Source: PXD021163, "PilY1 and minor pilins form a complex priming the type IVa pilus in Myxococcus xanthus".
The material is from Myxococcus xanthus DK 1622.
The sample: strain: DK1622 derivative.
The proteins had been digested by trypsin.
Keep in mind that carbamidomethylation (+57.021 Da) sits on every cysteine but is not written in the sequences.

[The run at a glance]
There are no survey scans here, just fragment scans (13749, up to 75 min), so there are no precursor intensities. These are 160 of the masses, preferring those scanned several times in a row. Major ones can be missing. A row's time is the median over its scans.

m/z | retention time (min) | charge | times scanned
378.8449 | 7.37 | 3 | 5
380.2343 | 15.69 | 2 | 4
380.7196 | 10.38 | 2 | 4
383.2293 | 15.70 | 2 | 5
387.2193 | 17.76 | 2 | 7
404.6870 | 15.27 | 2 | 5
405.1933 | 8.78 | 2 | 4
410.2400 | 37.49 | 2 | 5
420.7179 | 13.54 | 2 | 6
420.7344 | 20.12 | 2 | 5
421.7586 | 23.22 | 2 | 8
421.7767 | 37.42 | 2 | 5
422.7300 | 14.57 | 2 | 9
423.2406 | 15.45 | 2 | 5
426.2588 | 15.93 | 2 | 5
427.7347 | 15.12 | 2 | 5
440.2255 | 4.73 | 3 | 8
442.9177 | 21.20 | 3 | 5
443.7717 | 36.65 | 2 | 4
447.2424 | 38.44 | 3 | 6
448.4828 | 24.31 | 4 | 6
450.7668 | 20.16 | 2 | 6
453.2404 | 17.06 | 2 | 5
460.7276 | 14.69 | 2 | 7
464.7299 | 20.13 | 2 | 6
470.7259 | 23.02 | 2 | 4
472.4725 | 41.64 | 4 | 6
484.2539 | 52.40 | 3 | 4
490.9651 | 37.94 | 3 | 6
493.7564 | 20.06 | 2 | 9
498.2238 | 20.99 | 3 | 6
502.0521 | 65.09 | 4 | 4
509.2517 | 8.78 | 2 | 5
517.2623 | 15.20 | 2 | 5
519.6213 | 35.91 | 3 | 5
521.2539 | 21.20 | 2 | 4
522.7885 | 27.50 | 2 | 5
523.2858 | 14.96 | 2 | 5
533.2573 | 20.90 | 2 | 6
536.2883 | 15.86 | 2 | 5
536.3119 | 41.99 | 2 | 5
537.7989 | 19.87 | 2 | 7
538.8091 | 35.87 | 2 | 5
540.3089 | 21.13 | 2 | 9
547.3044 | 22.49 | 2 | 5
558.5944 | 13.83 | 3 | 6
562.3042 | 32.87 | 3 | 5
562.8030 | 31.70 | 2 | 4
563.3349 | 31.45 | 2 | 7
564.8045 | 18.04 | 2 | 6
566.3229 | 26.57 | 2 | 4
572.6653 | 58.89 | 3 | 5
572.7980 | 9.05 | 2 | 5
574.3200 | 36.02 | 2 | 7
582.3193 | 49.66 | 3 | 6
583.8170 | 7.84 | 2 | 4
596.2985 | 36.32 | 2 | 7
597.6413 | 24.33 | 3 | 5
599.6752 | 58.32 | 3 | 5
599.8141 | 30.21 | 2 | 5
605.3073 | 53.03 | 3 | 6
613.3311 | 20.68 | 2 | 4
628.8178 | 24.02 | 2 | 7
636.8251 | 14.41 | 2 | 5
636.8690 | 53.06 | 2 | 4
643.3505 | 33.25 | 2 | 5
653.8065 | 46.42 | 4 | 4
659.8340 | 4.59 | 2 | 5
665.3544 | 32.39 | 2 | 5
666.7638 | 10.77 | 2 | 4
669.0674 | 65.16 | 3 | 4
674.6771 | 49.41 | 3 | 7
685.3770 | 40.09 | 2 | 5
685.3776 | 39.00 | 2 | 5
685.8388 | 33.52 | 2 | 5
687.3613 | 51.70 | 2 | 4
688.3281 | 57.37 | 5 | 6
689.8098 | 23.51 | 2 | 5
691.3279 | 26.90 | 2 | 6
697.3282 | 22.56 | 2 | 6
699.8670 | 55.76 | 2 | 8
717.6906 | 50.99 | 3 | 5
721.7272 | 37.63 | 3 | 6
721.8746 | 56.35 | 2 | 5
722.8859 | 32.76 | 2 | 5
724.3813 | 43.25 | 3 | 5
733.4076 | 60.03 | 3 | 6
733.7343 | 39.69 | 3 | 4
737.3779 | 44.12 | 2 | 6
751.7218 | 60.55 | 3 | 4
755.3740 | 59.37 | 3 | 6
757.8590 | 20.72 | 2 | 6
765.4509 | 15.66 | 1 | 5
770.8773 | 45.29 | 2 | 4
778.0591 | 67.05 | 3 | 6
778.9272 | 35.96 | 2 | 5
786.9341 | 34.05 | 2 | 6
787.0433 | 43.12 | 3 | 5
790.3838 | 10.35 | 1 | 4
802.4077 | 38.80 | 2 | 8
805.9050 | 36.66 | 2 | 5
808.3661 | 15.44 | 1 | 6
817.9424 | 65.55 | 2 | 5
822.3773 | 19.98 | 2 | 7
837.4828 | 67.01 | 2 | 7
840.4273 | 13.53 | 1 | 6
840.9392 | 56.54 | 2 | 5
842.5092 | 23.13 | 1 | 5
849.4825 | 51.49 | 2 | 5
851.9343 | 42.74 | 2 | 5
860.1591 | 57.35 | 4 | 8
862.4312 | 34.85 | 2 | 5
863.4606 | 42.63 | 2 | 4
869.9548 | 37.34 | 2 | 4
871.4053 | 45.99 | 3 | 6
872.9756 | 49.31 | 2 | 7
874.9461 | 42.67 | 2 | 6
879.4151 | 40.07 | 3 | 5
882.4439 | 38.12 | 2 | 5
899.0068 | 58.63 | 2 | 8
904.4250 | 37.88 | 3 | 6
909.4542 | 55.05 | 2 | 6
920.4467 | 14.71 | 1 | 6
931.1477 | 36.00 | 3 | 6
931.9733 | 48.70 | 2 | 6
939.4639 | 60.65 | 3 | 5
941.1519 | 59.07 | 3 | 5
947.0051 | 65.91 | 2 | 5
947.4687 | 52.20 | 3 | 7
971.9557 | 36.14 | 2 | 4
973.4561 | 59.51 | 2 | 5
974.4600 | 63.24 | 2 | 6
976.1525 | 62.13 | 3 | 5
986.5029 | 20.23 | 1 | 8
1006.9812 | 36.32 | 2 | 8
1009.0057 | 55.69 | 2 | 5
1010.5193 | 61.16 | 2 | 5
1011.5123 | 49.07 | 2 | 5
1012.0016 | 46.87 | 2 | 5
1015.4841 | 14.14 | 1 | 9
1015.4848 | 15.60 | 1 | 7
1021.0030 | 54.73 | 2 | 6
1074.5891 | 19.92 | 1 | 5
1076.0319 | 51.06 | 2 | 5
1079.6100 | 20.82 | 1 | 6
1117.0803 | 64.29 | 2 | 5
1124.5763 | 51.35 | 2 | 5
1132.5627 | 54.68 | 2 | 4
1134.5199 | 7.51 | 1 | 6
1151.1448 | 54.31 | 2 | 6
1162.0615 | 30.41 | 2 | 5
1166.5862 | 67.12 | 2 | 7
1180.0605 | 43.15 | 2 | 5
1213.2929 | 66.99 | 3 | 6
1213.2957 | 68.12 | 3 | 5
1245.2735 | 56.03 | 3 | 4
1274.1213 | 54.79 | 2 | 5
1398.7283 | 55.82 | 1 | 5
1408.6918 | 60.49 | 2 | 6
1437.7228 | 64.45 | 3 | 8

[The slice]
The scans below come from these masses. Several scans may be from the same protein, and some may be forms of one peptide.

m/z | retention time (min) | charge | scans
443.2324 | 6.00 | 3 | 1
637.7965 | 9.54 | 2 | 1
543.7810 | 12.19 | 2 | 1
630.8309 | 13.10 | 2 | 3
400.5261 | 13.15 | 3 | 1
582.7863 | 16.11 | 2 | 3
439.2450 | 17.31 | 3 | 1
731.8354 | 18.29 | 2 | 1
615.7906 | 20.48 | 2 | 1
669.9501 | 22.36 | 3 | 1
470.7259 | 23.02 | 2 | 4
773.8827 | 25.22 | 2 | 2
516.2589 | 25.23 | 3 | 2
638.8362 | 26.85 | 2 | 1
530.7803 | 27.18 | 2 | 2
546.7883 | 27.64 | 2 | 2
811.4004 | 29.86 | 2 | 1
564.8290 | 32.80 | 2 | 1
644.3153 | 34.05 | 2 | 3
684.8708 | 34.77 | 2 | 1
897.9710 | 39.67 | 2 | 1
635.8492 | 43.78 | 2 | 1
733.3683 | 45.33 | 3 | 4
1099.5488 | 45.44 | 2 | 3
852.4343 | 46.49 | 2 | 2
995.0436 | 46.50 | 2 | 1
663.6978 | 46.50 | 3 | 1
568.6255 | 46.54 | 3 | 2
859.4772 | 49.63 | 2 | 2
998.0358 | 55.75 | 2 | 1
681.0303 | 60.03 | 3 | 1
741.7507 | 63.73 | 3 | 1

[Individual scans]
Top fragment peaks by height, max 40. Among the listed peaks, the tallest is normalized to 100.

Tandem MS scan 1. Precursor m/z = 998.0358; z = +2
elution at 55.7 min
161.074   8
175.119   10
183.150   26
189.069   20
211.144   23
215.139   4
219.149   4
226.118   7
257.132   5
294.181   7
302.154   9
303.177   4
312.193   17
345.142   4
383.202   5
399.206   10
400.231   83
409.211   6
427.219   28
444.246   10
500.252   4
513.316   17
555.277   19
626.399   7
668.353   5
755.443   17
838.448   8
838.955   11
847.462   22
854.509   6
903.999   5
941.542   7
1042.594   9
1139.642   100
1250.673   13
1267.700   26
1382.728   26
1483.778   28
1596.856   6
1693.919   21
Sequences that fit: {"GMLPLTDQPTSVELLPGAR": "99%"}
Source protein: OmpA domain protein (MXAN_4799, Q1D313)
Annotated peaks:
- 161.074: a2
- 175.119: y1
- 183.150: int. LP-CO
- 189.069: b2
- 211.144: int. LP
- 215.139: int. LT
- 226.118: int. QP
- 294.181: int. PLT-H2O
- 302.154: b3
- 303.177: y3
- 312.193: int. PLT
- 345.142: int. TDQ
- 383.202: y4-NH3
- 399.206: b4
- 400.231: y4
- 427.219: int. PLTD
- 513.316: y5
- 555.277: int. PLTDQ
- 626.399: y6
- 755.443: y7
- 838.448: y16-H2O++
- 838.955: y16-H2O++ 13C
- 847.462: y16++
- 854.509: y8
- 903.999: y17++
- 941.542: y9
- 1042.594: y10
- 1139.642: y11
- 1250.673: y12-NH3
- 1267.700: y12
- 1382.728: y13
- 1483.778: y14
- 1596.856: y15
- 1693.919: y16

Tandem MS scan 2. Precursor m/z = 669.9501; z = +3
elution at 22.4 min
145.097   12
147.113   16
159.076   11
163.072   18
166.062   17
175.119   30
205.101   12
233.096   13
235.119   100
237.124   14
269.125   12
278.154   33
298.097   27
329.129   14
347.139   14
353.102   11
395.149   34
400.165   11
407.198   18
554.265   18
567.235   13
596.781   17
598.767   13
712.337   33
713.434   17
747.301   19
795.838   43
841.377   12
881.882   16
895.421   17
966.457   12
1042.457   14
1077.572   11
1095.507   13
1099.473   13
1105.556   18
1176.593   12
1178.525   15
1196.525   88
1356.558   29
Sequences that fit: {"GGMTAPHCPGGGSEGTFEMK": "99%"}
Source protein: Uncharacterized protein (MXAN_0584, Q1DES1)
Annotated peaks:
- 147.113: y1
- 159.076: int. GT
- 205.101: int. MT-CO
- 233.096: int. MT
- 235.119: int. PH
- 269.125: y4-NH3++
- 278.154: y2
- 298.097: int. HC
- 329.129: b4-H2O
- 347.139: b4
- 395.149: int. PHC
- 400.165: b5-H2O
- 407.198: y3
- 554.265: y4
- 598.767: y12++
- 712.337: y6
- 795.838: y15++
- 841.377: y7
- 881.882: y17++
- 1042.457: y10
- 1099.473: y11
- 1178.525: y12-H2O
- 1196.525: y12
- 1356.558: y13

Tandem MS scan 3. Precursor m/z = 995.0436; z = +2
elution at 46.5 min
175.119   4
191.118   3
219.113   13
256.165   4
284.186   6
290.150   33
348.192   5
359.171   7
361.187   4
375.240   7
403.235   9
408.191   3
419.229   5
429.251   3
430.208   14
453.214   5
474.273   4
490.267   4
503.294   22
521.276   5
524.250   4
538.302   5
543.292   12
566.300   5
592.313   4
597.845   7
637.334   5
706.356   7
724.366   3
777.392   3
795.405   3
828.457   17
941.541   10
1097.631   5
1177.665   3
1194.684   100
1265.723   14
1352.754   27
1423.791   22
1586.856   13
Sequences that fit: {"FAALYASAPGVLPLDKAER": "99%"}
Source protein: Uncharacterized protein (MXAN_6116, Q1CZC2)
Annotated peaks:
- 175.119: y1
- 191.118: a2
- 219.113: b2
- 256.165: int. AAL
- 290.150: b3
- 348.192: int. ALY
- 375.240: a4
- 403.235: b4
- 419.229: int. AALY
- 503.294: y4
- 538.302: a5
- 566.300: b5
- 597.845: y11++
- 637.334: b6
- 706.356: b7-H2O
- 724.366: b7
- 777.392: b8-H2O
- 795.405: b8
- 828.457: y7
- 941.541: y8
- 1097.631: y10
- 1177.665: y11-NH3
- 1194.684: y11
- 1265.723: y12
- 1352.754: y13
- 1423.791: y14
- 1586.856: y15

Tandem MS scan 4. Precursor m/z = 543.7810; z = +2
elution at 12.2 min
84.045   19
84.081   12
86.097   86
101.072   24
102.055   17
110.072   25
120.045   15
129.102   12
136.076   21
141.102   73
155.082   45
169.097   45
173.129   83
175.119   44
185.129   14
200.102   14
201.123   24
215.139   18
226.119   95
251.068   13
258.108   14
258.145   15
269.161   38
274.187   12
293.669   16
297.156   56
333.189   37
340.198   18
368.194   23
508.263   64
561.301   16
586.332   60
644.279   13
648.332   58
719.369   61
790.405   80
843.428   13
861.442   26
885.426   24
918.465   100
Sequences that fit: {"APGAAASLDSAR": "99%"}
Source protein: histidine kinase (MXAN_7206, Q1CWA4)
Annotated peaks:
- 86.097: imm. L/I
- 141.102: a2
- 155.082: int. PG
- 169.097: b2
- 173.129: int. SL-CO
- 175.119: y1
- 200.102: int. GAA
- 201.123: int. SL
- 226.119: b3
- 269.161: a4
- 297.156: b4
- 333.189: y3
- 340.198: a5
- 368.194: b5
- 508.263: y11++
- 561.301: y5
- 648.332: y6
- 719.369: y7
- 790.405: y8
- 843.428: y9-H2O
- 861.442: y9
- 918.465: y10

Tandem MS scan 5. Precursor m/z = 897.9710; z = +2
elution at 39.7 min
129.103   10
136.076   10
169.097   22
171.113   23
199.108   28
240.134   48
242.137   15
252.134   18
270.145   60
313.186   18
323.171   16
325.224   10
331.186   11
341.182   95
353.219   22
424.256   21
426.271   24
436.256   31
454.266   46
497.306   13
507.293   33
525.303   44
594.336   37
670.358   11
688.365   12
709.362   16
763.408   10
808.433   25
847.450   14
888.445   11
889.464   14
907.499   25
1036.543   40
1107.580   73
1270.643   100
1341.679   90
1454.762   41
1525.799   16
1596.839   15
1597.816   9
Sequences that fit: {"TPAALAYAEVVDRYQK": "99%"}
Source protein: Lipoprotein (MXAN_4900, Q1D2R6)
Annotated peaks:
- 129.103: y1-H2O
- 136.076: imm. Y
- 169.097: int. PA
- 171.113: a2
- 199.108: b2
- 240.134: int. PAA
- 252.134: b3-H2O
- 270.145: b3
- 313.186: a4
- 323.171: b4-H2O
- 341.182: b4
- 353.219: int. PAAL
- 424.256: int. PAALA
- 426.271: a5
- 436.256: b5-H2O
- 454.266: b5
- 497.306: a6
- 507.293: b6-H2O
- 525.303: b6
- 594.336: y4
- 670.358: b7-H2O
- 688.365: b7
- 709.362: y5
- 763.408: y13++
- 808.433: y6
- 847.450: y15++
- 888.445: b9
- 889.464: prec-NH3++
- 907.499: y7
- 1036.543: y8
- 1107.580: y9
- 1270.643: y10
- 1341.679: y11
- 1454.762: y12
- 1525.799: y13
- 1596.839: y14

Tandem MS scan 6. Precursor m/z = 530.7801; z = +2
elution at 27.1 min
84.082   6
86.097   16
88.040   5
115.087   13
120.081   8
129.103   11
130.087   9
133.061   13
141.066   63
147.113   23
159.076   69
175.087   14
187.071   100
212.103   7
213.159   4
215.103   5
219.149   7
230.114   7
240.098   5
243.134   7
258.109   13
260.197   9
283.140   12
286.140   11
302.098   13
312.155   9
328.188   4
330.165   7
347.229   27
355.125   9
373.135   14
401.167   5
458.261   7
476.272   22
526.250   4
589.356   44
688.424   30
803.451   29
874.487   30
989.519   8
Sequences that fit: {"ADADVIESIK": "50%", "ADADVLESIK": "50%"}
I/L variants: identical fragment masses.
Source protein: Lipoprotein (MXAN_4900, Q1D2R6)
Annotated peaks (first sequence):
- 84.082: imm. K-NH3
- 86.097: imm. L/I
- 88.040: imm. D
- 129.103: y1-H2O
- 130.087: y1-NH3
- 147.113: y1
- 159.076: a2
- 187.071: b2
- 213.159: int. VI
- 215.103: int. DV
- 230.114: a3
- 240.098: b3-H2O
- 243.134: int. IE
- 258.109: b3
- 260.197: y2
- 286.140: int. ADV
- 302.098: int. DAD
- 312.155: int. IES-H2O
- 328.188: int. DVI
- 330.165: int. IES
- 347.229: y3
- 355.125: b4-H2O
- 373.135: b4
- 401.167: int. DADV
- 458.261: y4-H2O
- 476.272: y4
- 589.356: y5
- 688.424: y6
- 803.451: y7
- 874.487: y8
- 989.519: y9

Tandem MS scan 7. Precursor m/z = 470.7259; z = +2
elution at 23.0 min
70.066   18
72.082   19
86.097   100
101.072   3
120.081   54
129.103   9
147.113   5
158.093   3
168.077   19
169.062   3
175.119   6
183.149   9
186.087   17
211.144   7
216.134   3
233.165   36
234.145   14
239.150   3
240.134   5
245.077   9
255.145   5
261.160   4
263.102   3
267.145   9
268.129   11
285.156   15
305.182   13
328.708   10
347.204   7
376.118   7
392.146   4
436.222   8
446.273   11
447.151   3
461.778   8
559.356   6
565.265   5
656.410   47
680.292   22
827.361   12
Sequences that fit: {"LFDEMASK": "99%"}
Source protein: Lipoprotein (MXAN_4900, Q1D2R6)
Annotated peaks:
- 86.097: imm. L/I
- 120.081: imm. F
- 129.103: y1-H2O
- 147.113: y1
- 216.134: y2-H2O
- 233.165: a2
- 234.145: y2
- 245.077: int. DE
- 261.160: b2
- 263.102: int. FD
- 305.182: y3
- 376.118: int. DEM
- 392.146: int. FDE
- 436.222: y4
- 447.151: int. DEMA
- 565.265: y5
- 680.292: y6
- 827.361: y7

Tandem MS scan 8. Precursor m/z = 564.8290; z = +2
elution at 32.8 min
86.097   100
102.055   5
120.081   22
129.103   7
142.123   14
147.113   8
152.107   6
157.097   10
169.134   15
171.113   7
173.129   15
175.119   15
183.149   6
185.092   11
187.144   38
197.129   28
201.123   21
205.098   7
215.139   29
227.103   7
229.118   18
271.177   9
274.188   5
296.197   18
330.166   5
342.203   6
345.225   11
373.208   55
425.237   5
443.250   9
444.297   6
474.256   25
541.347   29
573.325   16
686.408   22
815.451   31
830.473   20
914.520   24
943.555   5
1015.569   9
Sequences that fit: {"LTVEIVTPEK": "99%"}
Source protein: ATP synthase epsilon chain (atpC, Q1CX38)
Annotated peaks:
- 86.097: imm. L/I
- 102.055: imm. E
- 129.103: y1-H2O
- 147.113: y1
- 173.129: int. TV-CO
- 187.144: a2
- 197.129: b2-H2O
- 201.123: int. TV
- 215.139: b2
- 227.103: int. PE
- 229.118: int. VE
- 296.197: b3-H2O
- 330.166: int. TVE
- 342.203: int. VEI
- 373.208: y3
- 425.237: b4-H2O
- 443.250: b4
- 474.256: y4
- 573.325: y5
- 686.408: y6
- 815.451: y7
- 914.520: y8
- 1015.569: y9

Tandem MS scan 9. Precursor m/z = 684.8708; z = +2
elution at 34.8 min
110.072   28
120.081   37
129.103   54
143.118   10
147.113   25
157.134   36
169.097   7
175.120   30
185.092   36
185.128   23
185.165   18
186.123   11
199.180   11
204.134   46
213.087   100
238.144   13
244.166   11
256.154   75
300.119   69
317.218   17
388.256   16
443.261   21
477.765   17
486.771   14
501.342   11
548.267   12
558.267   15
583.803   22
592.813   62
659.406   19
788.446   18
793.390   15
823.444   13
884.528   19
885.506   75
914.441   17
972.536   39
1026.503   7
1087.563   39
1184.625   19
Sequences that fit: {"LAPDSPESALALGK": "99%"}
Source protein: Spermine/spermidine synthase family protein (MXAN_5122, Q1D247)
Annotated peaks:
- 129.103: y1-H2O
- 147.113: y1
- 157.134: a2
- 169.097: int. AP
- 185.092: int. SP
- 185.128: b2
- 186.123: y2-H2O
- 204.134: y2
- 213.087: int. PD
- 300.119: int. PDS
- 317.218: y3
- 388.256: y4
- 443.261: y9++
- 477.765: y10-H2O++
- 486.771: y10++
- 501.342: y5
- 583.803: y12-H2O++
- 592.813: y12++
- 659.406: y7
- 788.446: y8
- 885.506: y9
- 972.536: y10
- 1087.563: y11
- 1184.625: y12

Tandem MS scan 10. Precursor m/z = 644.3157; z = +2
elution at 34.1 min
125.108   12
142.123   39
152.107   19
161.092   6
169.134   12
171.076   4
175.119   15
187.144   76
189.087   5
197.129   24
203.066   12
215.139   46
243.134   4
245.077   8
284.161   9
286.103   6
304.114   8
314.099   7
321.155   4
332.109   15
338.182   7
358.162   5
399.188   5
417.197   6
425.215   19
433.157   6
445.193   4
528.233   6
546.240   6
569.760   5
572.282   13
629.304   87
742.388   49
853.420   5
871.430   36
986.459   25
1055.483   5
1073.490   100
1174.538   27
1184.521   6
Sequences that fit: {"LTSDELGFSYR": "99%"}
Source protein: Lipoprotein (MXAN_4900, Q1D2R6)
Annotated peaks:
- 161.092: int. TS-CO
- 171.076: int. TS-H2O
- 175.119: y1
- 187.144: a2
- 189.087: int. TS
- 197.129: b2-H2O
- 203.066: int. SD
- 215.139: b2
- 243.134: int. EL
- 245.077: int. DE
- 284.161: b3-H2O
- 286.103: int. TSD-H2O
- 304.114: int. TSD
- 314.099: int. SDE-H2O
- 321.155: y2-NH3
- 332.109: int. SDE
- 338.182: y2
- 358.162: int. DEL
- 399.188: b4-H2O
- 417.197: b4
- 425.215: y3
- 433.157: int. TSDE
- 445.193: int. SDEL
- 528.233: b5-H2O
- 546.240: b5
- 572.282: y4
- 629.304: y5
- 742.388: y6
- 853.420: y7-H2O
- 871.430: y7
- 986.459: y8
- 1055.483: y9-H2O
- 1073.490: y9
- 1174.538: y10

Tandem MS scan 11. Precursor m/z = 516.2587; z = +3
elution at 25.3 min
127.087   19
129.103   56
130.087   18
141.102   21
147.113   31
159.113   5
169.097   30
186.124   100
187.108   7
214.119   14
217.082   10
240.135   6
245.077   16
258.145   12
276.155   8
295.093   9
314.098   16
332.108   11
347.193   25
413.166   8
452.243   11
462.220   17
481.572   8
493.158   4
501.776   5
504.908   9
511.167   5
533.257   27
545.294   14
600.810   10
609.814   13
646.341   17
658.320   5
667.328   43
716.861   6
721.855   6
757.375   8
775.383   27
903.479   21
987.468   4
Sequences that fit: {"NVDESVKELADAEK": "99%"}
Source protein: Lipoprotein (MXAN_4900, Q1D2R6)
Annotated peaks:
- 129.103: y1-H2O
- 130.087: y1-NH3
- 147.113: y1
- 159.113: int. SV-CO
- 169.097: int. SV-H2O
- 186.124: a2
- 187.108: int. SV
- 214.119: b2
- 217.082: int. ES
- 245.077: int. DE
- 258.145: y2-H2O
- 276.155: y2
- 314.098: int. DES-H2O
- 332.108: int. DES
- 347.193: y3
- 452.243: y8++
- 462.220: y4
- 501.776: y9++
- 533.257: y5
- 545.294: y10++
- 600.810: y11-H2O++
- 609.814: y11++
- 646.341: y6
- 658.320: y12-H2O++
- 667.328: y12++
- 716.861: y13++
- 757.375: y7-H2O
- 775.383: y7
- 903.479: y8

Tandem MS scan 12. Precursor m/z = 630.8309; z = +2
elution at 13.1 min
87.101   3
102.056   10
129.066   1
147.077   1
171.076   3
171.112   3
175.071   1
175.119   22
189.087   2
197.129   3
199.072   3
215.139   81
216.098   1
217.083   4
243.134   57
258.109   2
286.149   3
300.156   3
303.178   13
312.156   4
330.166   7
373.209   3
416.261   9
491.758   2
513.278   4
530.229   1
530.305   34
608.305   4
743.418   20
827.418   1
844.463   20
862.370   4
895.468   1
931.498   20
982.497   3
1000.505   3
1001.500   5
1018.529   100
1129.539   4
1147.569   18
Sequences that fit: {"IESSTNVNIQR": "99%"}
Source protein: Right handed beta helix domain-containing protein (MXAN_7112, Q1CWJ8)
Annotated peaks:
- 102.056: imm. E
- 147.077: int. SS-CO
- 171.076: int. ST-H2O
- 175.071: int. SS
- 175.119: y1
- 189.087: int. ST
- 199.072: int. ES-H2O
- 215.139: a2
- 216.098: int. TN
- 217.083: int. ES
- 243.134: b2
- 286.149: y2-NH3
- 303.178: y2
- 312.156: b3-H2O
- 330.166: b3
- 416.261: y3
- 513.278: y4-NH3
- 530.305: y4
- 743.418: y6
- 844.463: y7
- 931.498: y8
- 1001.500: y9-NH3
- 1018.529: y9
- 1147.569: y10

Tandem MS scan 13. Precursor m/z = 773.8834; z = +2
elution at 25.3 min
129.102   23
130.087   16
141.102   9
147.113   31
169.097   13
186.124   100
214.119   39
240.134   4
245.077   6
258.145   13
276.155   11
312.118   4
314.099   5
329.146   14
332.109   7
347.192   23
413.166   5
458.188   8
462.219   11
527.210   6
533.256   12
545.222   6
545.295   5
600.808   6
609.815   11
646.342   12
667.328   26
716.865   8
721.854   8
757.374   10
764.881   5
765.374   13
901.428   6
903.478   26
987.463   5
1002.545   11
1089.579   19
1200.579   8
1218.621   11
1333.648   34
The same neutral mass as scan 11, at another charge and at about the same time. Shared peaks include that scan's y4, y5, y6, y8, y10++, y11++, y12++ and y13++.
Sequences that fit: {"NVDESVKELADAEK": "99%"}
Source protein: Lipoprotein (MXAN_4900, Q1D2R6)
Annotated peaks:
- 129.102: y1-H2O
- 130.087: y1-NH3
- 147.113: y1
- 186.124: a2
- 214.119: b2
- 245.077: int. DE
- 258.145: y2-H2O
- 276.155: y2
- 312.118: b3-NH3
- 314.099: int. DES-H2O
- 329.146: b3
- 332.109: int. DES
- 347.192: y3
- 458.188: b4
- 462.219: y4
- 527.210: b5-H2O
- 533.256: y5
- 545.222: b5
- 545.295: y10++
- 600.808: y11-H2O++
- 609.815: y11++
- 646.342: y6
- 667.328: y12++
- 716.865: y13++
- 757.374: y7-H2O
- 764.881: prec-H2O++
- 765.374: prec-NH3++
- 901.428: b8
- 903.478: y8
- 1002.545: y9
- 1089.579: y10
- 1200.579: b11
- 1218.621: y11
- 1333.648: y12

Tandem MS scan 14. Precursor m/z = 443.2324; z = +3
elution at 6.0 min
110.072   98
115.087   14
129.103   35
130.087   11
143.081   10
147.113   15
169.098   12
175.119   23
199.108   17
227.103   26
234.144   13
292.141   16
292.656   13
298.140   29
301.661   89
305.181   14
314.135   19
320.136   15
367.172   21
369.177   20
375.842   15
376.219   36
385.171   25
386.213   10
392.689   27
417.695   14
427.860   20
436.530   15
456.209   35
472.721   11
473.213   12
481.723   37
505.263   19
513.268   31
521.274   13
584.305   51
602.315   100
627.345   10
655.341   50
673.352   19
Sequences that fit: {"KAPTDAAAPEAASK": "99%"}
Source protein: Lipoprotein (MXAN_4814, Q1D2Z8)
Annotated peaks:
- 115.087: int. AA-CO
- 129.103: y1-H2O
- 130.087: y1-NH3
- 143.081: int. AA
- 147.113: y1
- 169.098: int. AP
- 199.108: int. PT
- 227.103: int. PE
- 234.144: y2
- 292.656: b6++
- 298.140: int. APE
- 301.661: y6++
- 305.181: y3
- 314.135: int. PTD
- 369.177: int. AAPE
- 376.219: y4
- 385.171: int. APTD
- 456.209: int. PTDAA
- 505.263: y5
- 513.268: b5
- 584.305: b6
- 602.315: y6
- 627.345: a7
- 655.341: b7
- 673.352: y7

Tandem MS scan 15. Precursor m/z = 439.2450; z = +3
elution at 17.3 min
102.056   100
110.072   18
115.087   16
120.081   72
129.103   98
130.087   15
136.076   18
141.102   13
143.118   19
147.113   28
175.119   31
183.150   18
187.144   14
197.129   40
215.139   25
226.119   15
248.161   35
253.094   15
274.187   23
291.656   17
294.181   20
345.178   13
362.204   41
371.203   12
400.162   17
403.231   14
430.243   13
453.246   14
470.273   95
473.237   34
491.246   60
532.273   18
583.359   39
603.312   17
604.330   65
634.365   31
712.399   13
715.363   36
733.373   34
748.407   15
Sequences that fit: {"KNVAGIEIENTK": "99%"}
Source protein: Right handed beta helix domain-containing protein (MXAN_7112, Q1CWJ8)
Annotated peaks:
- 102.056: imm. E
- 129.103: y1-H2O
- 130.087: y1-NH3
- 147.113: y1
- 226.119: b2-NH3
- 248.161: y2
- 345.178: y3-NH3
- 362.204: y3
- 453.246: b5-NH3
- 470.273: b5
- 473.237: y4-H2O
- 491.246: y4
- 583.359: b6
- 604.330: y5
- 712.399: b7
- 715.363: y6-H2O
- 733.373: y6
Likely also present: FDHPITAEEVR, 3+, precursor 438.55. Ions: y1 175.119, y2 274.187, b3 400.162, y3 403.231, y4 532.273, y5 603.312

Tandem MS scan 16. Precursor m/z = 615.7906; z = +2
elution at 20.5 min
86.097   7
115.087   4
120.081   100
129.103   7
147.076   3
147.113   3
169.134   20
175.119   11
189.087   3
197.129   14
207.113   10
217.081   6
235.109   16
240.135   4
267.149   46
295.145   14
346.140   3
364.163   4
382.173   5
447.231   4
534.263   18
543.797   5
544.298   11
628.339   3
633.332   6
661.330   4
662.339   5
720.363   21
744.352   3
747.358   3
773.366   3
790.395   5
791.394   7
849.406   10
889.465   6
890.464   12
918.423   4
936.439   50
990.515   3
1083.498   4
Sequences that fit: {"FFSESVSNASR": "99%"}
Source protein: Lipoprotein (MXAN_4814, Q1D2Z8)
Annotated peaks:
- 120.081: imm. F
- 175.119: y1
- 189.087: int. SE-CO
- 207.113: int. FS-CO
- 217.081: int. SE
- 235.109: int. FS
- 267.149: a2
- 295.145: b2
- 364.163: b3-H2O
- 382.173: b3
- 447.231: y4
- 534.263: y5
- 633.332: y6
- 720.363: y7
- 849.406: y8
- 918.423: y9-H2O
- 936.439: y9
- 1083.498: y10

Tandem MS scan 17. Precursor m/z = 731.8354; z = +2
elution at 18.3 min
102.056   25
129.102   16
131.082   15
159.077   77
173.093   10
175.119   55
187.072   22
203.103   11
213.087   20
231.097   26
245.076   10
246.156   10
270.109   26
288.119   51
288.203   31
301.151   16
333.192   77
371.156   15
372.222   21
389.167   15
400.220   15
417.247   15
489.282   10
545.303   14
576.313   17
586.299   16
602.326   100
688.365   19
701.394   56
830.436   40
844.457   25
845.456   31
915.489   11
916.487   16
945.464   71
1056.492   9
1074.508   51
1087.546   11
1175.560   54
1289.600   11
Sequences that fit: {"TGETEDEVGQELR": "99%"}
Source protein: OmpA domain protein (MXAN_4799, Q1D313)
Annotated peaks:
- 102.056: imm. E
- 131.082: a2
- 159.077: b2
- 175.119: y1
- 187.072: int. GE
- 203.103: int. ET-CO
- 213.087: int. ET-H2O
- 231.097: int. ET
- 245.076: int. ED
- 270.109: b3-H2O
- 288.119: b3
- 288.203: y2
- 371.156: b4-H2O
- 389.167: b4
- 400.220: y3-NH3
- 417.247: y3
- 545.303: y4
- 602.326: y5
- 701.394: y6
- 830.436: y7
- 945.464: y8
- 1056.492: y9-H2O
- 1074.508: y9
- 1175.560: y10

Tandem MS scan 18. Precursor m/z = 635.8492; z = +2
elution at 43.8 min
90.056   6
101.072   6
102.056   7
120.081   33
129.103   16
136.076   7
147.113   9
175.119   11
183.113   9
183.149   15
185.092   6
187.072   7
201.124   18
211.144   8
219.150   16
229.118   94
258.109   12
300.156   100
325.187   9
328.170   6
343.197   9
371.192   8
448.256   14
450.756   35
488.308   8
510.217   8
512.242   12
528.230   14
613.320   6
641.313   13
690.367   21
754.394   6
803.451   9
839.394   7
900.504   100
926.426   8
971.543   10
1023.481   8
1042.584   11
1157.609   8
Sequences that fit: {"LDAAPLSDDLLK": "99%"}
Source protein: Uncharacterized protein (MXAN_0584, Q1DES1)
Annotated peaks:
- 129.103: y1-H2O
- 147.113: y1
- 183.149: int. PL-CO
- 187.072: int. DA
- 201.124: a2
- 211.144: int. PL
- 229.118: b2
- 258.109: int. DAA
- 300.156: b3
- 343.197: a4
- 371.192: b4
- 450.756: y8++
- 488.308: y4
- 528.230: int. PLSDD
- 641.313: int. PLSDDL
- 690.367: y6
- 803.451: y7
- 900.504: y8
- 971.543: y9
- 1042.584: y10
- 1157.609: y11

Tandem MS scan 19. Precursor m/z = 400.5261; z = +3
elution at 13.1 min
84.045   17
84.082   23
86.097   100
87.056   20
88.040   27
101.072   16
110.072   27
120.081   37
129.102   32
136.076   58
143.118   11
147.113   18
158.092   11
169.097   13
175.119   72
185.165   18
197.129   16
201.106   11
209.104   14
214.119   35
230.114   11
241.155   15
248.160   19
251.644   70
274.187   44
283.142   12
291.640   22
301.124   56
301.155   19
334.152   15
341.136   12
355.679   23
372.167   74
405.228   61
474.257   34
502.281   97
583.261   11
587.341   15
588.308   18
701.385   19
Sequences that fit: {"YHAPNDPMVR": "99%"}
Source protein: Spermine/spermidine synthase family protein (MXAN_5122, Q1D247)
Annotated peaks:
- 87.056: imm. N
- 88.040: imm. D
- 110.072: imm. H
- 136.076: imm. Y
- 158.092: y1-NH3
- 169.097: int. AP
- 175.119: y1
- 209.104: int. HA
- 251.644: y4++
- 274.187: y2
- 283.142: int. APN
- 341.136: b6-NH3++
- 372.167: b3
- 405.228: y3
- 502.281: y4
- 583.261: b5

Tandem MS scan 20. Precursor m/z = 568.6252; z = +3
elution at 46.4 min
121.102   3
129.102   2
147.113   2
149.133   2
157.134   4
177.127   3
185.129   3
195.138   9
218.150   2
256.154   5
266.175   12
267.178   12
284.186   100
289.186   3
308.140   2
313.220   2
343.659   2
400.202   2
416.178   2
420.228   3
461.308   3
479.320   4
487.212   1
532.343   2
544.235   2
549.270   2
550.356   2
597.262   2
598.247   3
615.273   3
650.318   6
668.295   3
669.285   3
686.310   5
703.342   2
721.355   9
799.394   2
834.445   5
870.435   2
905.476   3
Sequences that fit: {"QATDQAALALATEMAAK": "99%"}
Source protein: Lipoprotein (MXAN_4900, Q1D2R6)
Annotated peaks:
- 129.102: y1-H2O
- 147.113: y1
- 218.150: y2
- 289.186: y3
- 416.178: b4
- 420.228: y4
- 544.235: b5
- 549.270: y5
- 597.262: b6-H2O
- 598.247: b6-NH3
- 615.273: b6
- 650.318: y6
- 668.295: b7-H2O
- 669.285: b7-NH3
- 686.310: b7
- 703.342: y7-H2O
- 721.355: y7
- 799.394: b8
- 834.445: y8
- 870.435: b9
- 905.476: y9

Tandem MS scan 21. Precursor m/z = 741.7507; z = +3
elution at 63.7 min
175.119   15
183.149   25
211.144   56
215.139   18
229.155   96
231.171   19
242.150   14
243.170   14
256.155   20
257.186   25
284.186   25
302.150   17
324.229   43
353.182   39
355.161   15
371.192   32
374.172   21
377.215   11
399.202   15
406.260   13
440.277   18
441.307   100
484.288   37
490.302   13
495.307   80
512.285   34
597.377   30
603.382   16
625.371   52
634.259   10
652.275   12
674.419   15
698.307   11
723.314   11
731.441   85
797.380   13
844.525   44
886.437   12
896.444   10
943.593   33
Sequences that fit: {"ELQLPEQASQGVVLGALLTTR": "90%"}
Source protein: Lipoprotein (MXAN_4900, Q1D2R6)
Annotated peaks:
- 175.119: y1
- 215.139: a2
- 242.150: int. LGA
- 353.182: b3-H2O
- 355.161: int. PEQ
- 371.192: b3
- 377.215: y3
- 490.302: y4
- 603.382: y5
- 674.419: y6
- 731.441: y7
- 844.525: y8
- 943.593: y9

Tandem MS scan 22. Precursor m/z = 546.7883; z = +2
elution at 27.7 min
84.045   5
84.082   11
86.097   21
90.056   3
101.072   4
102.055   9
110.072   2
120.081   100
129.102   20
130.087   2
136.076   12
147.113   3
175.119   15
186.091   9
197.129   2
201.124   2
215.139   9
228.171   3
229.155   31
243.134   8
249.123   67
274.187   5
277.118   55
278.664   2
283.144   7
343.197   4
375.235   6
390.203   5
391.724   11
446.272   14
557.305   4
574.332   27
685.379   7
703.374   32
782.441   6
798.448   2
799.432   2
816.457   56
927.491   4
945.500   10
Sequences that fit: {"FELEQATVR": "99%"}
Source protein: ATP synthase epsilon chain (atpC, Q1CX38)
Annotated peaks:
- 84.045: imm. E-H2O
- 86.097: imm. L/I
- 101.072: imm. Q
- 102.055: imm. E
- 120.081: imm. F
- 175.119: y1
- 201.124: int. TV
- 215.139: int. EL-CO
- 243.134: int. EL
- 249.123: a2
- 274.187: y2
- 277.118: b2
- 278.664: y5-H2O++
- 375.235: y3
- 390.203: b3
- 446.272: y4
- 557.305: y5-NH3
- 574.332: y5
- 703.374: y6
- 798.448: y7-H2O
- 799.432: y7-NH3
- 816.457: y7
- 927.491: y8-H2O
- 945.500: y8

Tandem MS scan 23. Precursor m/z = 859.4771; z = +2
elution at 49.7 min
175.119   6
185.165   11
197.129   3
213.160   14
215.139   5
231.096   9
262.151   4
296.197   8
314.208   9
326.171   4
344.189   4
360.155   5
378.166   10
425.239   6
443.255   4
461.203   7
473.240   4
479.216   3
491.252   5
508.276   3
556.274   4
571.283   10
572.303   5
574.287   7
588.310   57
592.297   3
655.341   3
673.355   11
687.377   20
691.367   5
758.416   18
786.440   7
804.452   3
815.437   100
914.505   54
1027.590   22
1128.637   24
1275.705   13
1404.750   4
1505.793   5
Sequences that fit: {"VLTEFTLVGAVPTQSR": "99%"}
Source protein: Uncharacterized protein (MXAN_6116, Q1CZC2)
Annotated peaks:
- 175.119: y1
- 185.165: a2
- 197.129: int. VP
- 213.160: b2
- 215.139: int. LT
- 231.096: int. TE
- 262.151: y2
- 296.197: b3-H2O
- 314.208: b3
- 360.155: int. TEF-H2O
- 378.166: int. TEF
- 425.239: b4-H2O
- 443.255: b4
- 479.216: int. TEFT
- 491.252: y4
- 571.283: y5-NH3
- 572.303: b5-H2O
- 588.310: y5
- 673.355: b6-H2O
- 687.377: y6
- 691.367: b6
- 758.416: y7
- 786.440: b7-H2O
- 804.452: b7
- 815.437: y8
- 914.505: y9
- 1027.590: y10
- 1128.637: y11
- 1275.705: y12
- 1404.750: y13
- 1505.793: y14

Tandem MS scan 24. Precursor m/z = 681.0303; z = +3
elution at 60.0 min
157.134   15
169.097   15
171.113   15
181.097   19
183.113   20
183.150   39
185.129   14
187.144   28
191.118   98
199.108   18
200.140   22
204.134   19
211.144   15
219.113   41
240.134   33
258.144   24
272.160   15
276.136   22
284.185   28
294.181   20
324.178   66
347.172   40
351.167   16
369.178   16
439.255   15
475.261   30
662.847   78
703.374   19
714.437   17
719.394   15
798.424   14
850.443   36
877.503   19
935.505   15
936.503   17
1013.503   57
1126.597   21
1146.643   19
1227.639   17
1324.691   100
Sequences that fit: {"AFQVSALPTLYFLDRDGK": "99%"}
Source protein: Thiol-disulfide oxidoreductase resA (resA, Q1DAK6)
Annotated peaks:
- 157.134: int. AL-CO
- 171.113: int. PT-CO
- 181.097: int. PT-H2O
- 183.150: int. LP-CO
- 185.129: int. AL
- 191.118: a2
- 199.108: int. PT
- 204.134: y2
- 211.144: int. LP
- 219.113: b2
- 240.134: int. VSA-H2O
- 258.144: int. VSA
- 272.160: int. SAL
- 276.136: int. FQ
- 347.172: b3
- 475.261: y4
- 662.847: y11++
- 703.374: y6
- 719.394: y12++
- 798.424: y14++
- 850.443: y7
- 1013.503: y8
- 1126.597: y9
- 1227.639: y10
- 1324.691: y11

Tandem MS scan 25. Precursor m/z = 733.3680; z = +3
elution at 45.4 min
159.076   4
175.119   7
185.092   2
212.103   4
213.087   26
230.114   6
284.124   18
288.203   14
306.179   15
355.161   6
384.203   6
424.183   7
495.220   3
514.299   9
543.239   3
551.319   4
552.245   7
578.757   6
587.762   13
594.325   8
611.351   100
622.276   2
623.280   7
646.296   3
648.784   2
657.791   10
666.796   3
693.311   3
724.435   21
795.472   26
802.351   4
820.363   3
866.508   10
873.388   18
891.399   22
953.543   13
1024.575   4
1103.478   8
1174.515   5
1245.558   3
Sequences that fit: {"FVHFDSSAPDAASAALPPELR": "99%"}
Source protein: Lipoprotein (MXAN_4900, Q1D2R6)
Annotated peaks:
- 159.076: int. SA
- 175.119: y1
- 185.092: int. PD-CO
- 212.103: int. AAS-H2O
- 213.087: int. PD
- 230.114: int. AAS
- 284.124: int. APD
- 288.203: y2
- 306.179: y5++
- 355.161: int. APDA
- 384.203: b3
- 514.299: y4
- 543.239: b10-H2O++
- 552.245: b10++
- 578.757: b11-H2O++
- 587.762: b11++
- 594.325: y5-NH3
- 611.351: y5
- 623.280: b12++
- 646.296: b5
- 657.791: b13-H2O++
- 666.796: b13++
- 693.311: b14-H2O++
- 724.435: y6
- 795.472: y7
- 802.351: b7-H2O
- 820.363: b7
- 866.508: y8
- 873.388: b8-H2O
- 891.399: b8
- 953.543: y9
- 1024.575: y10
- 1103.478: b10
- 1174.515: b11
- 1245.558: b12

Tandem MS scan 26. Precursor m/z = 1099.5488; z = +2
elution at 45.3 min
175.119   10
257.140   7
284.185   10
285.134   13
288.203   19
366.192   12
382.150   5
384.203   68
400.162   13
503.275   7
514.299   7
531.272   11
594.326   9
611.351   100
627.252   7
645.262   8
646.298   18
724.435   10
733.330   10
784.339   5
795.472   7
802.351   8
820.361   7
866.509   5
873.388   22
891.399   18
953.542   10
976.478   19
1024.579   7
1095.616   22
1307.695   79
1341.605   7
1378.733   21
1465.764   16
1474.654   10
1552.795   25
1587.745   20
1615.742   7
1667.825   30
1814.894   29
The same neutral mass as scan 25, in a different charge state and at about the same time. Shared peaks include that scan's y2, y4, y5, y6, y7, y8, y9 and y10.
Sequences that fit: {"FVHFDSSAPDAASAALPPELR": "99%"}
Source protein: Lipoprotein (MXAN_4900, Q1D2R6)
Annotated peaks:
- 175.119: y1
- 257.140: int. HF-CO
- 285.134: int. HF
- 288.203: y2
- 366.192: b3-H2O
- 384.203: b3
- 400.162: int. HFD
- 503.275: a4
- 514.299: y4
- 531.272: b4
- 594.326: y5-NH3
- 611.351: y5
- 646.298: b5
- 724.435: y6
- 733.330: b6
- 795.472: y7
- 802.351: b7-H2O
- 820.361: b7
- 866.509: y8
- 873.388: b8-H2O
- 891.399: b8
- 953.542: y9
- 976.478: y19++
- 1024.579: y10
- 1095.616: y11
- 1307.695: y13
- 1378.733: y14
- 1465.764: y15
- 1474.654: b15
- 1552.795: y16
- 1587.745: b16
- 1667.825: y17
- 1814.894: y18

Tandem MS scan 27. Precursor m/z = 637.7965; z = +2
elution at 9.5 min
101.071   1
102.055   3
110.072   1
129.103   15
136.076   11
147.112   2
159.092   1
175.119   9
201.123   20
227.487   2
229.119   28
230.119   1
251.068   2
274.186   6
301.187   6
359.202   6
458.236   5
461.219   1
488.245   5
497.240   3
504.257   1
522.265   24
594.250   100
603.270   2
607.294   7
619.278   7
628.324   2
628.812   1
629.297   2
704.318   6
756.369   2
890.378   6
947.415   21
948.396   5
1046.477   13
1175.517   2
Sequences that fit: {"VEVGGETDEPSR": "99%"}
Source protein: Aldehyde dehydrogenase (MXAN_0626, Q1DEM9)
Annotated peaks:
- 102.055: imm. E
- 175.119: y1
- 201.123: a2
- 229.119: b2
- 359.202: y3
- 488.245: y4
- 603.270: y5
- 704.318: y6
- 890.378: y8
- 947.415: y9
- 1046.477: y10
- 1175.517: y11

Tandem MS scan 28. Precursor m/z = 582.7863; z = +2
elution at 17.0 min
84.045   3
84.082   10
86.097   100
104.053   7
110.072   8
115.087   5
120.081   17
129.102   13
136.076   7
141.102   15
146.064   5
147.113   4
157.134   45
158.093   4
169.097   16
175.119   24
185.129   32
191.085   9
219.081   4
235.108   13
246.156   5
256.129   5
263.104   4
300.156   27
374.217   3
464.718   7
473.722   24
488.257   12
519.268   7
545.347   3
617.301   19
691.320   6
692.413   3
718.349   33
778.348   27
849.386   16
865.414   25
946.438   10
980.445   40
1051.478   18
Sequences that fit: {"LADFTENQAR": "99%"}
Source protein: General secretion pathway protein F (gspF, Q1D9E2)
Annotated peaks:
- 84.045: imm. E-H2O
- 86.097: imm. L/I
- 120.081: imm. F
- 157.134: a2
- 158.093: y1-NH3
- 175.119: y1
- 185.129: b2
- 235.108: int. DF-CO
- 246.156: y2
- 263.104: int. DF
- 300.156: b3
- 374.217: y3
- 488.257: y4
- 617.301: y5
- 718.349: y6
- 865.414: y7
- 980.445: y8
- 1051.478: y9
Likely also present: MSPASGDSAWR, 2+, precursor 582.76. Ions: b2 219.081, y4 519.268, y6 691.320, y7 778.348, y8 849.386, y9 946.438

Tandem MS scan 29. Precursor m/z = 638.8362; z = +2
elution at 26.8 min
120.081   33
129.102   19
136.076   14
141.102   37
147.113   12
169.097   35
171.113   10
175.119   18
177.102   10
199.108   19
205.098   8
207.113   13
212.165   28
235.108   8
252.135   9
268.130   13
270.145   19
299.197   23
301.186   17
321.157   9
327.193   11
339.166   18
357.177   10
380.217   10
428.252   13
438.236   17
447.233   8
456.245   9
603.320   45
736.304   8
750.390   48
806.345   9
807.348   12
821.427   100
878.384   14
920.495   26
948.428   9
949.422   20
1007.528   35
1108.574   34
Sequences that fit: {"APTSVAFGVNTGR": "99%"}
Source protein: Uncharacterized protein (MXAN_0584, Q1DES1)
Annotated peaks:
- 120.081: imm. F
- 141.102: a2
- 169.097: b2
- 171.113: int. VA
- 175.119: y1
- 177.102: int. FG-CO
- 199.108: int. PT
- 205.098: int. FG
- 252.135: b3-H2O
- 270.145: b3
- 339.166: b4-H2O
- 357.177: b4
- 428.252: a5
- 438.236: b5-H2O
- 447.233: y4
- 456.245: b5
- 603.320: y6
- 750.390: y7
- 821.427: y8
- 920.495: y9
- 1007.528: y10
- 1108.574: y11

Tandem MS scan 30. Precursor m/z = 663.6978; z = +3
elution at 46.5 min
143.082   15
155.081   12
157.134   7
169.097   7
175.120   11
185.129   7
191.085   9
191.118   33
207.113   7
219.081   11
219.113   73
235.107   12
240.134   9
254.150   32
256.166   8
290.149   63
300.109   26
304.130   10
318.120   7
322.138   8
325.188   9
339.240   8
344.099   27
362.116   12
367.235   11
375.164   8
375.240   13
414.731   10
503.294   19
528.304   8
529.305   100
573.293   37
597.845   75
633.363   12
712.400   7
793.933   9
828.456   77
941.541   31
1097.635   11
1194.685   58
The same neutral mass as scan 3, in a different charge state and at about the same time. Recurring here: scan 3's b3, y1, y4, y7, y8, y10, y11 and y11++.
Sequences that fit: {"FAALYASAPGVLPLDKAER": "99%"}
Source protein: Uncharacterized protein (MXAN_6116, Q1CZC2)
Annotated peaks:
- 143.082: int. AA
- 155.081: int. PG
- 157.134: int. AL-CO
- 169.097: int. AP
- 175.120: y1
- 185.129: int. AL
- 191.118: a2
- 207.113: int. YA-CO
- 219.113: b2
- 235.107: int. YA
- 254.150: int. PGV
- 256.166: int. AAL
- 290.149: b3
- 304.130: int. YAS-H2O
- 322.138: int. YAS
- 325.188: int. APGV
- 367.235: int. PGVL
- 414.731: y7++
- 503.294: y4
- 597.845: y11++
- 633.363: y12++
- 712.400: y14++
- 793.933: y15++
- 828.456: y7
- 941.541: y8
- 1097.635: y10
- 1194.685: y11

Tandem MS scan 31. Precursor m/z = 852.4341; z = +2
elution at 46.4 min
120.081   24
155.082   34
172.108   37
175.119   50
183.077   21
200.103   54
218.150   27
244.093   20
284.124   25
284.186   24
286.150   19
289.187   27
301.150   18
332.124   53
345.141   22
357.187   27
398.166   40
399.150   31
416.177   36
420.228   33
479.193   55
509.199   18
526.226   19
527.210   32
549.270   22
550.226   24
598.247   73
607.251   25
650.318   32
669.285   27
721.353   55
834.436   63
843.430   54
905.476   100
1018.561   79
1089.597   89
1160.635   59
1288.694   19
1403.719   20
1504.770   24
The same neutral mass as scan 20, at another charge and at about the same time. The peaks in common include scan 20's y2, y3, y4, y5, y6, y7, y8 and y9.
Sequences that fit: {"QATDQAALALATEMAAK": "99%"}
Source protein: Lipoprotein (MXAN_4900, Q1D2R6)
Annotated peaks:
- 172.108: a2
- 183.077: b2-NH3
- 200.103: b2
- 218.150: y2
- 244.093: int. DQ
- 284.124: b3-NH3
- 289.187: y3
- 301.150: b3
- 345.141: int. TDQ
- 398.166: b4-H2O
- 399.150: b4-NH3
- 416.177: b4
- 420.228: y4
- 526.226: b5-H2O
- 527.210: b5-NH3
- 549.270: y5
- 598.247: b6-NH3
- 650.318: y6
- 669.285: b7-NH3
- 721.353: y7
- 834.436: y8
- 843.430: prec-H2O++
- 905.476: y9
- 1018.561: y10
- 1089.597: y11
- 1160.635: y12
- 1288.694: y13
- 1403.719: y14
- 1504.770: y15

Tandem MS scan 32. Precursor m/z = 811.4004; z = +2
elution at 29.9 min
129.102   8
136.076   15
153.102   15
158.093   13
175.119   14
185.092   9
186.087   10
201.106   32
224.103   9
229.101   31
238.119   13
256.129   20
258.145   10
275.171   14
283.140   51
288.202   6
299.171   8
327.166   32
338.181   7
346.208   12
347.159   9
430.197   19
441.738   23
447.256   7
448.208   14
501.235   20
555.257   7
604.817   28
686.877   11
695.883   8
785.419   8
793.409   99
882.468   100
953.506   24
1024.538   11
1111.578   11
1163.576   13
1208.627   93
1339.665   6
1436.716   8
Sequences that fit: {"NAPMPSAAPPEIEAAR": "99%"}
Source protein: Uncharacterized protein (MXAN_0584, Q1DES1)
Annotated peaks:
- 158.093: a2
- 175.119: y1
- 185.092: int. PS
- 186.087: b2
- 201.106: int. PM-CO
- 229.101: int. PM
- 238.119: int. PSA-H2O
- 256.129: int. PSA
- 283.140: b3
- 327.166: int. PSAA
- 441.738: y8++
- 555.257: int. PMPSAA
- 604.817: y12++
- 785.419: y7
- 882.468: y8
- 953.506: y9
- 1024.538: y10
- 1111.578: y11
- 1208.627: y12
- 1339.665: y13
- 1436.716: y14

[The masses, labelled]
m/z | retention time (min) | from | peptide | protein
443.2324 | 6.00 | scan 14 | KAPTDAAAPEAASK | Lipoprotein (Q1D2Z8)
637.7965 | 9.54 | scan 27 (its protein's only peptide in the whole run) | VEVGGETDEPSR | Aldehyde dehydrogenase (Q1DEM9) (rests on one peptide)
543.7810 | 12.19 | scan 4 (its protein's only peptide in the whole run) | APGAAASLDSAR | histidine kinase (Q1CWA4) (rests on one peptide)
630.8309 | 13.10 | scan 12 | IESSTNVNIQR | Right handed beta helix domain-containing protein (Q1CWJ8)
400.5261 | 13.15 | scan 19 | YHAPNDPMVR | Spermine/spermidine synthase family protein (Q1D247)
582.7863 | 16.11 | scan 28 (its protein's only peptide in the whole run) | LADFTENQAR | gspF (rests on one peptide)
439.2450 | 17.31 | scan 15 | KNVAGIEIENTK | Right handed beta helix domain-containing protein (Q1CWJ8)
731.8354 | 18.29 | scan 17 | TGETEDEVGQELR | OmpA domain protein (Q1D313)
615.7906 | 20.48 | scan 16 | FFSESVSNASR | Lipoprotein (Q1D2Z8)
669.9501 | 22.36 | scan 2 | GGMTAPHCPGGGSEGTFEMK | Uncharacterized protein (Q1DES1)
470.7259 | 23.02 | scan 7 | LFDEMASK | Lipoprotein (Q1D2R6)
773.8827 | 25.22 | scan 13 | NVDESVKELADAEK | Lipoprotein (Q1D2R6)
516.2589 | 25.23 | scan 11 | NVDESVKELADAEK | Lipoprotein (Q1D2R6)
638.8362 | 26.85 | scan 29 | APTSVAFGVNTGR | Uncharacterized protein (Q1DES1)
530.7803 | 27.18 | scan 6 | ADADVIESIK (I or L uncertain) | Lipoprotein (Q1D2R6)
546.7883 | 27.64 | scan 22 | FELEQATVR | atpC
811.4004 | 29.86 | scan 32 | NAPMPSAAPPEIEAAR | Uncharacterized protein (Q1DES1)
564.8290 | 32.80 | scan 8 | LTVEIVTPEK | atpC
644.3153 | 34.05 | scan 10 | LTSDELGFSYR | Lipoprotein (Q1D2R6)
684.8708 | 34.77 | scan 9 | LAPDSPESALALGK | Spermine/spermidine synthase family protein (Q1D247)
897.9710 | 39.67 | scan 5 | TPAALAYAEVVDRYQK | Lipoprotein (Q1D2R6)
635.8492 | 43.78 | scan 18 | LDAAPLSDDLLK | Uncharacterized protein (Q1DES1)
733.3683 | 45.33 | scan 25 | FVHFDSSAPDAASAALPPELR | Lipoprotein (Q1D2R6)
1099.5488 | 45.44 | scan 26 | FVHFDSSAPDAASAALPPELR | Lipoprotein (Q1D2R6)
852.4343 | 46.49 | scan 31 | QATDQAALALATEMAAK | Lipoprotein (Q1D2R6)
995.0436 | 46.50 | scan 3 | FAALYASAPGVLPLDKAER | Uncharacterized protein (Q1CZC2)
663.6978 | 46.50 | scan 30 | FAALYASAPGVLPLDKAER | Uncharacterized protein (Q1CZC2)
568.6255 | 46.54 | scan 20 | QATDQAALALATEMAAK | Lipoprotein (Q1D2R6)
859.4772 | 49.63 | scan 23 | VLTEFTLVGAVPTQSR | Uncharacterized protein (Q1CZC2)
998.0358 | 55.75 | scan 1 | GMLPLTDQPTSVELLPGAR | OmpA domain protein (Q1D313)
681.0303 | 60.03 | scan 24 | AFQVSALPTLYFLDRDGK | resA
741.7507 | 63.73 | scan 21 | ELQLPEQASQGVVLGALLTTR | Lipoprotein (Q1D2R6)

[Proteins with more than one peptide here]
- Scans 1 and 17: 2 peptides of OmpA domain protein (MXAN_4799, Q1D313). These scans cover residues 220-232 and 252-270 of its 615 residues.
- Scans 2, 18, 29 and 32: 4 peptides of Uncharacterized protein (MXAN_0584, Q1DES1). These scans cover residues 213-232, 331-342, 470-482 and 501-516 of its 543 residues.
- Scans 3, 23 and 30: 2 peptides of Uncharacterized protein (MXAN_6116, Q1CZC2). These scans cover residues 170-188 and 230-245 of its 419 residues.
- Scans 5, 6, 7, 10, 11, 13, 20, 21, 25, 26 and 31: 8 peptides of Lipoprotein (MXAN_4900, Q1D2R6). These scans cover residues 53-73, 238-269, 292-307, 313-320, 327-336, 339-355 and 370-383 of its 397 residues.
- Scans 8 and 22: 2 peptides of ATP synthase epsilon chain (atpC, Q1CX38). These scans cover residues 4-13 and 114-122 of its 136 residues.
- Scans 9 and 19: 2 peptides of Spermine/spermidine synthase family protein (MXAN_5122, Q1D247). These scans cover residues 824-833 and 842-855 of its 958 residues.
- Scans 12 and 15: 2 peptides of Right handed beta helix domain-containing protein (MXAN_7112, Q1CWJ8). These scans cover residues 200-210 and 268-279 of its 529 residues.
- Scans 14 and 16: 2 peptides of Lipoprotein (MXAN_4814, Q1D2Z8). These scans cover residues 197-207 and 320-333 of its 364 residues.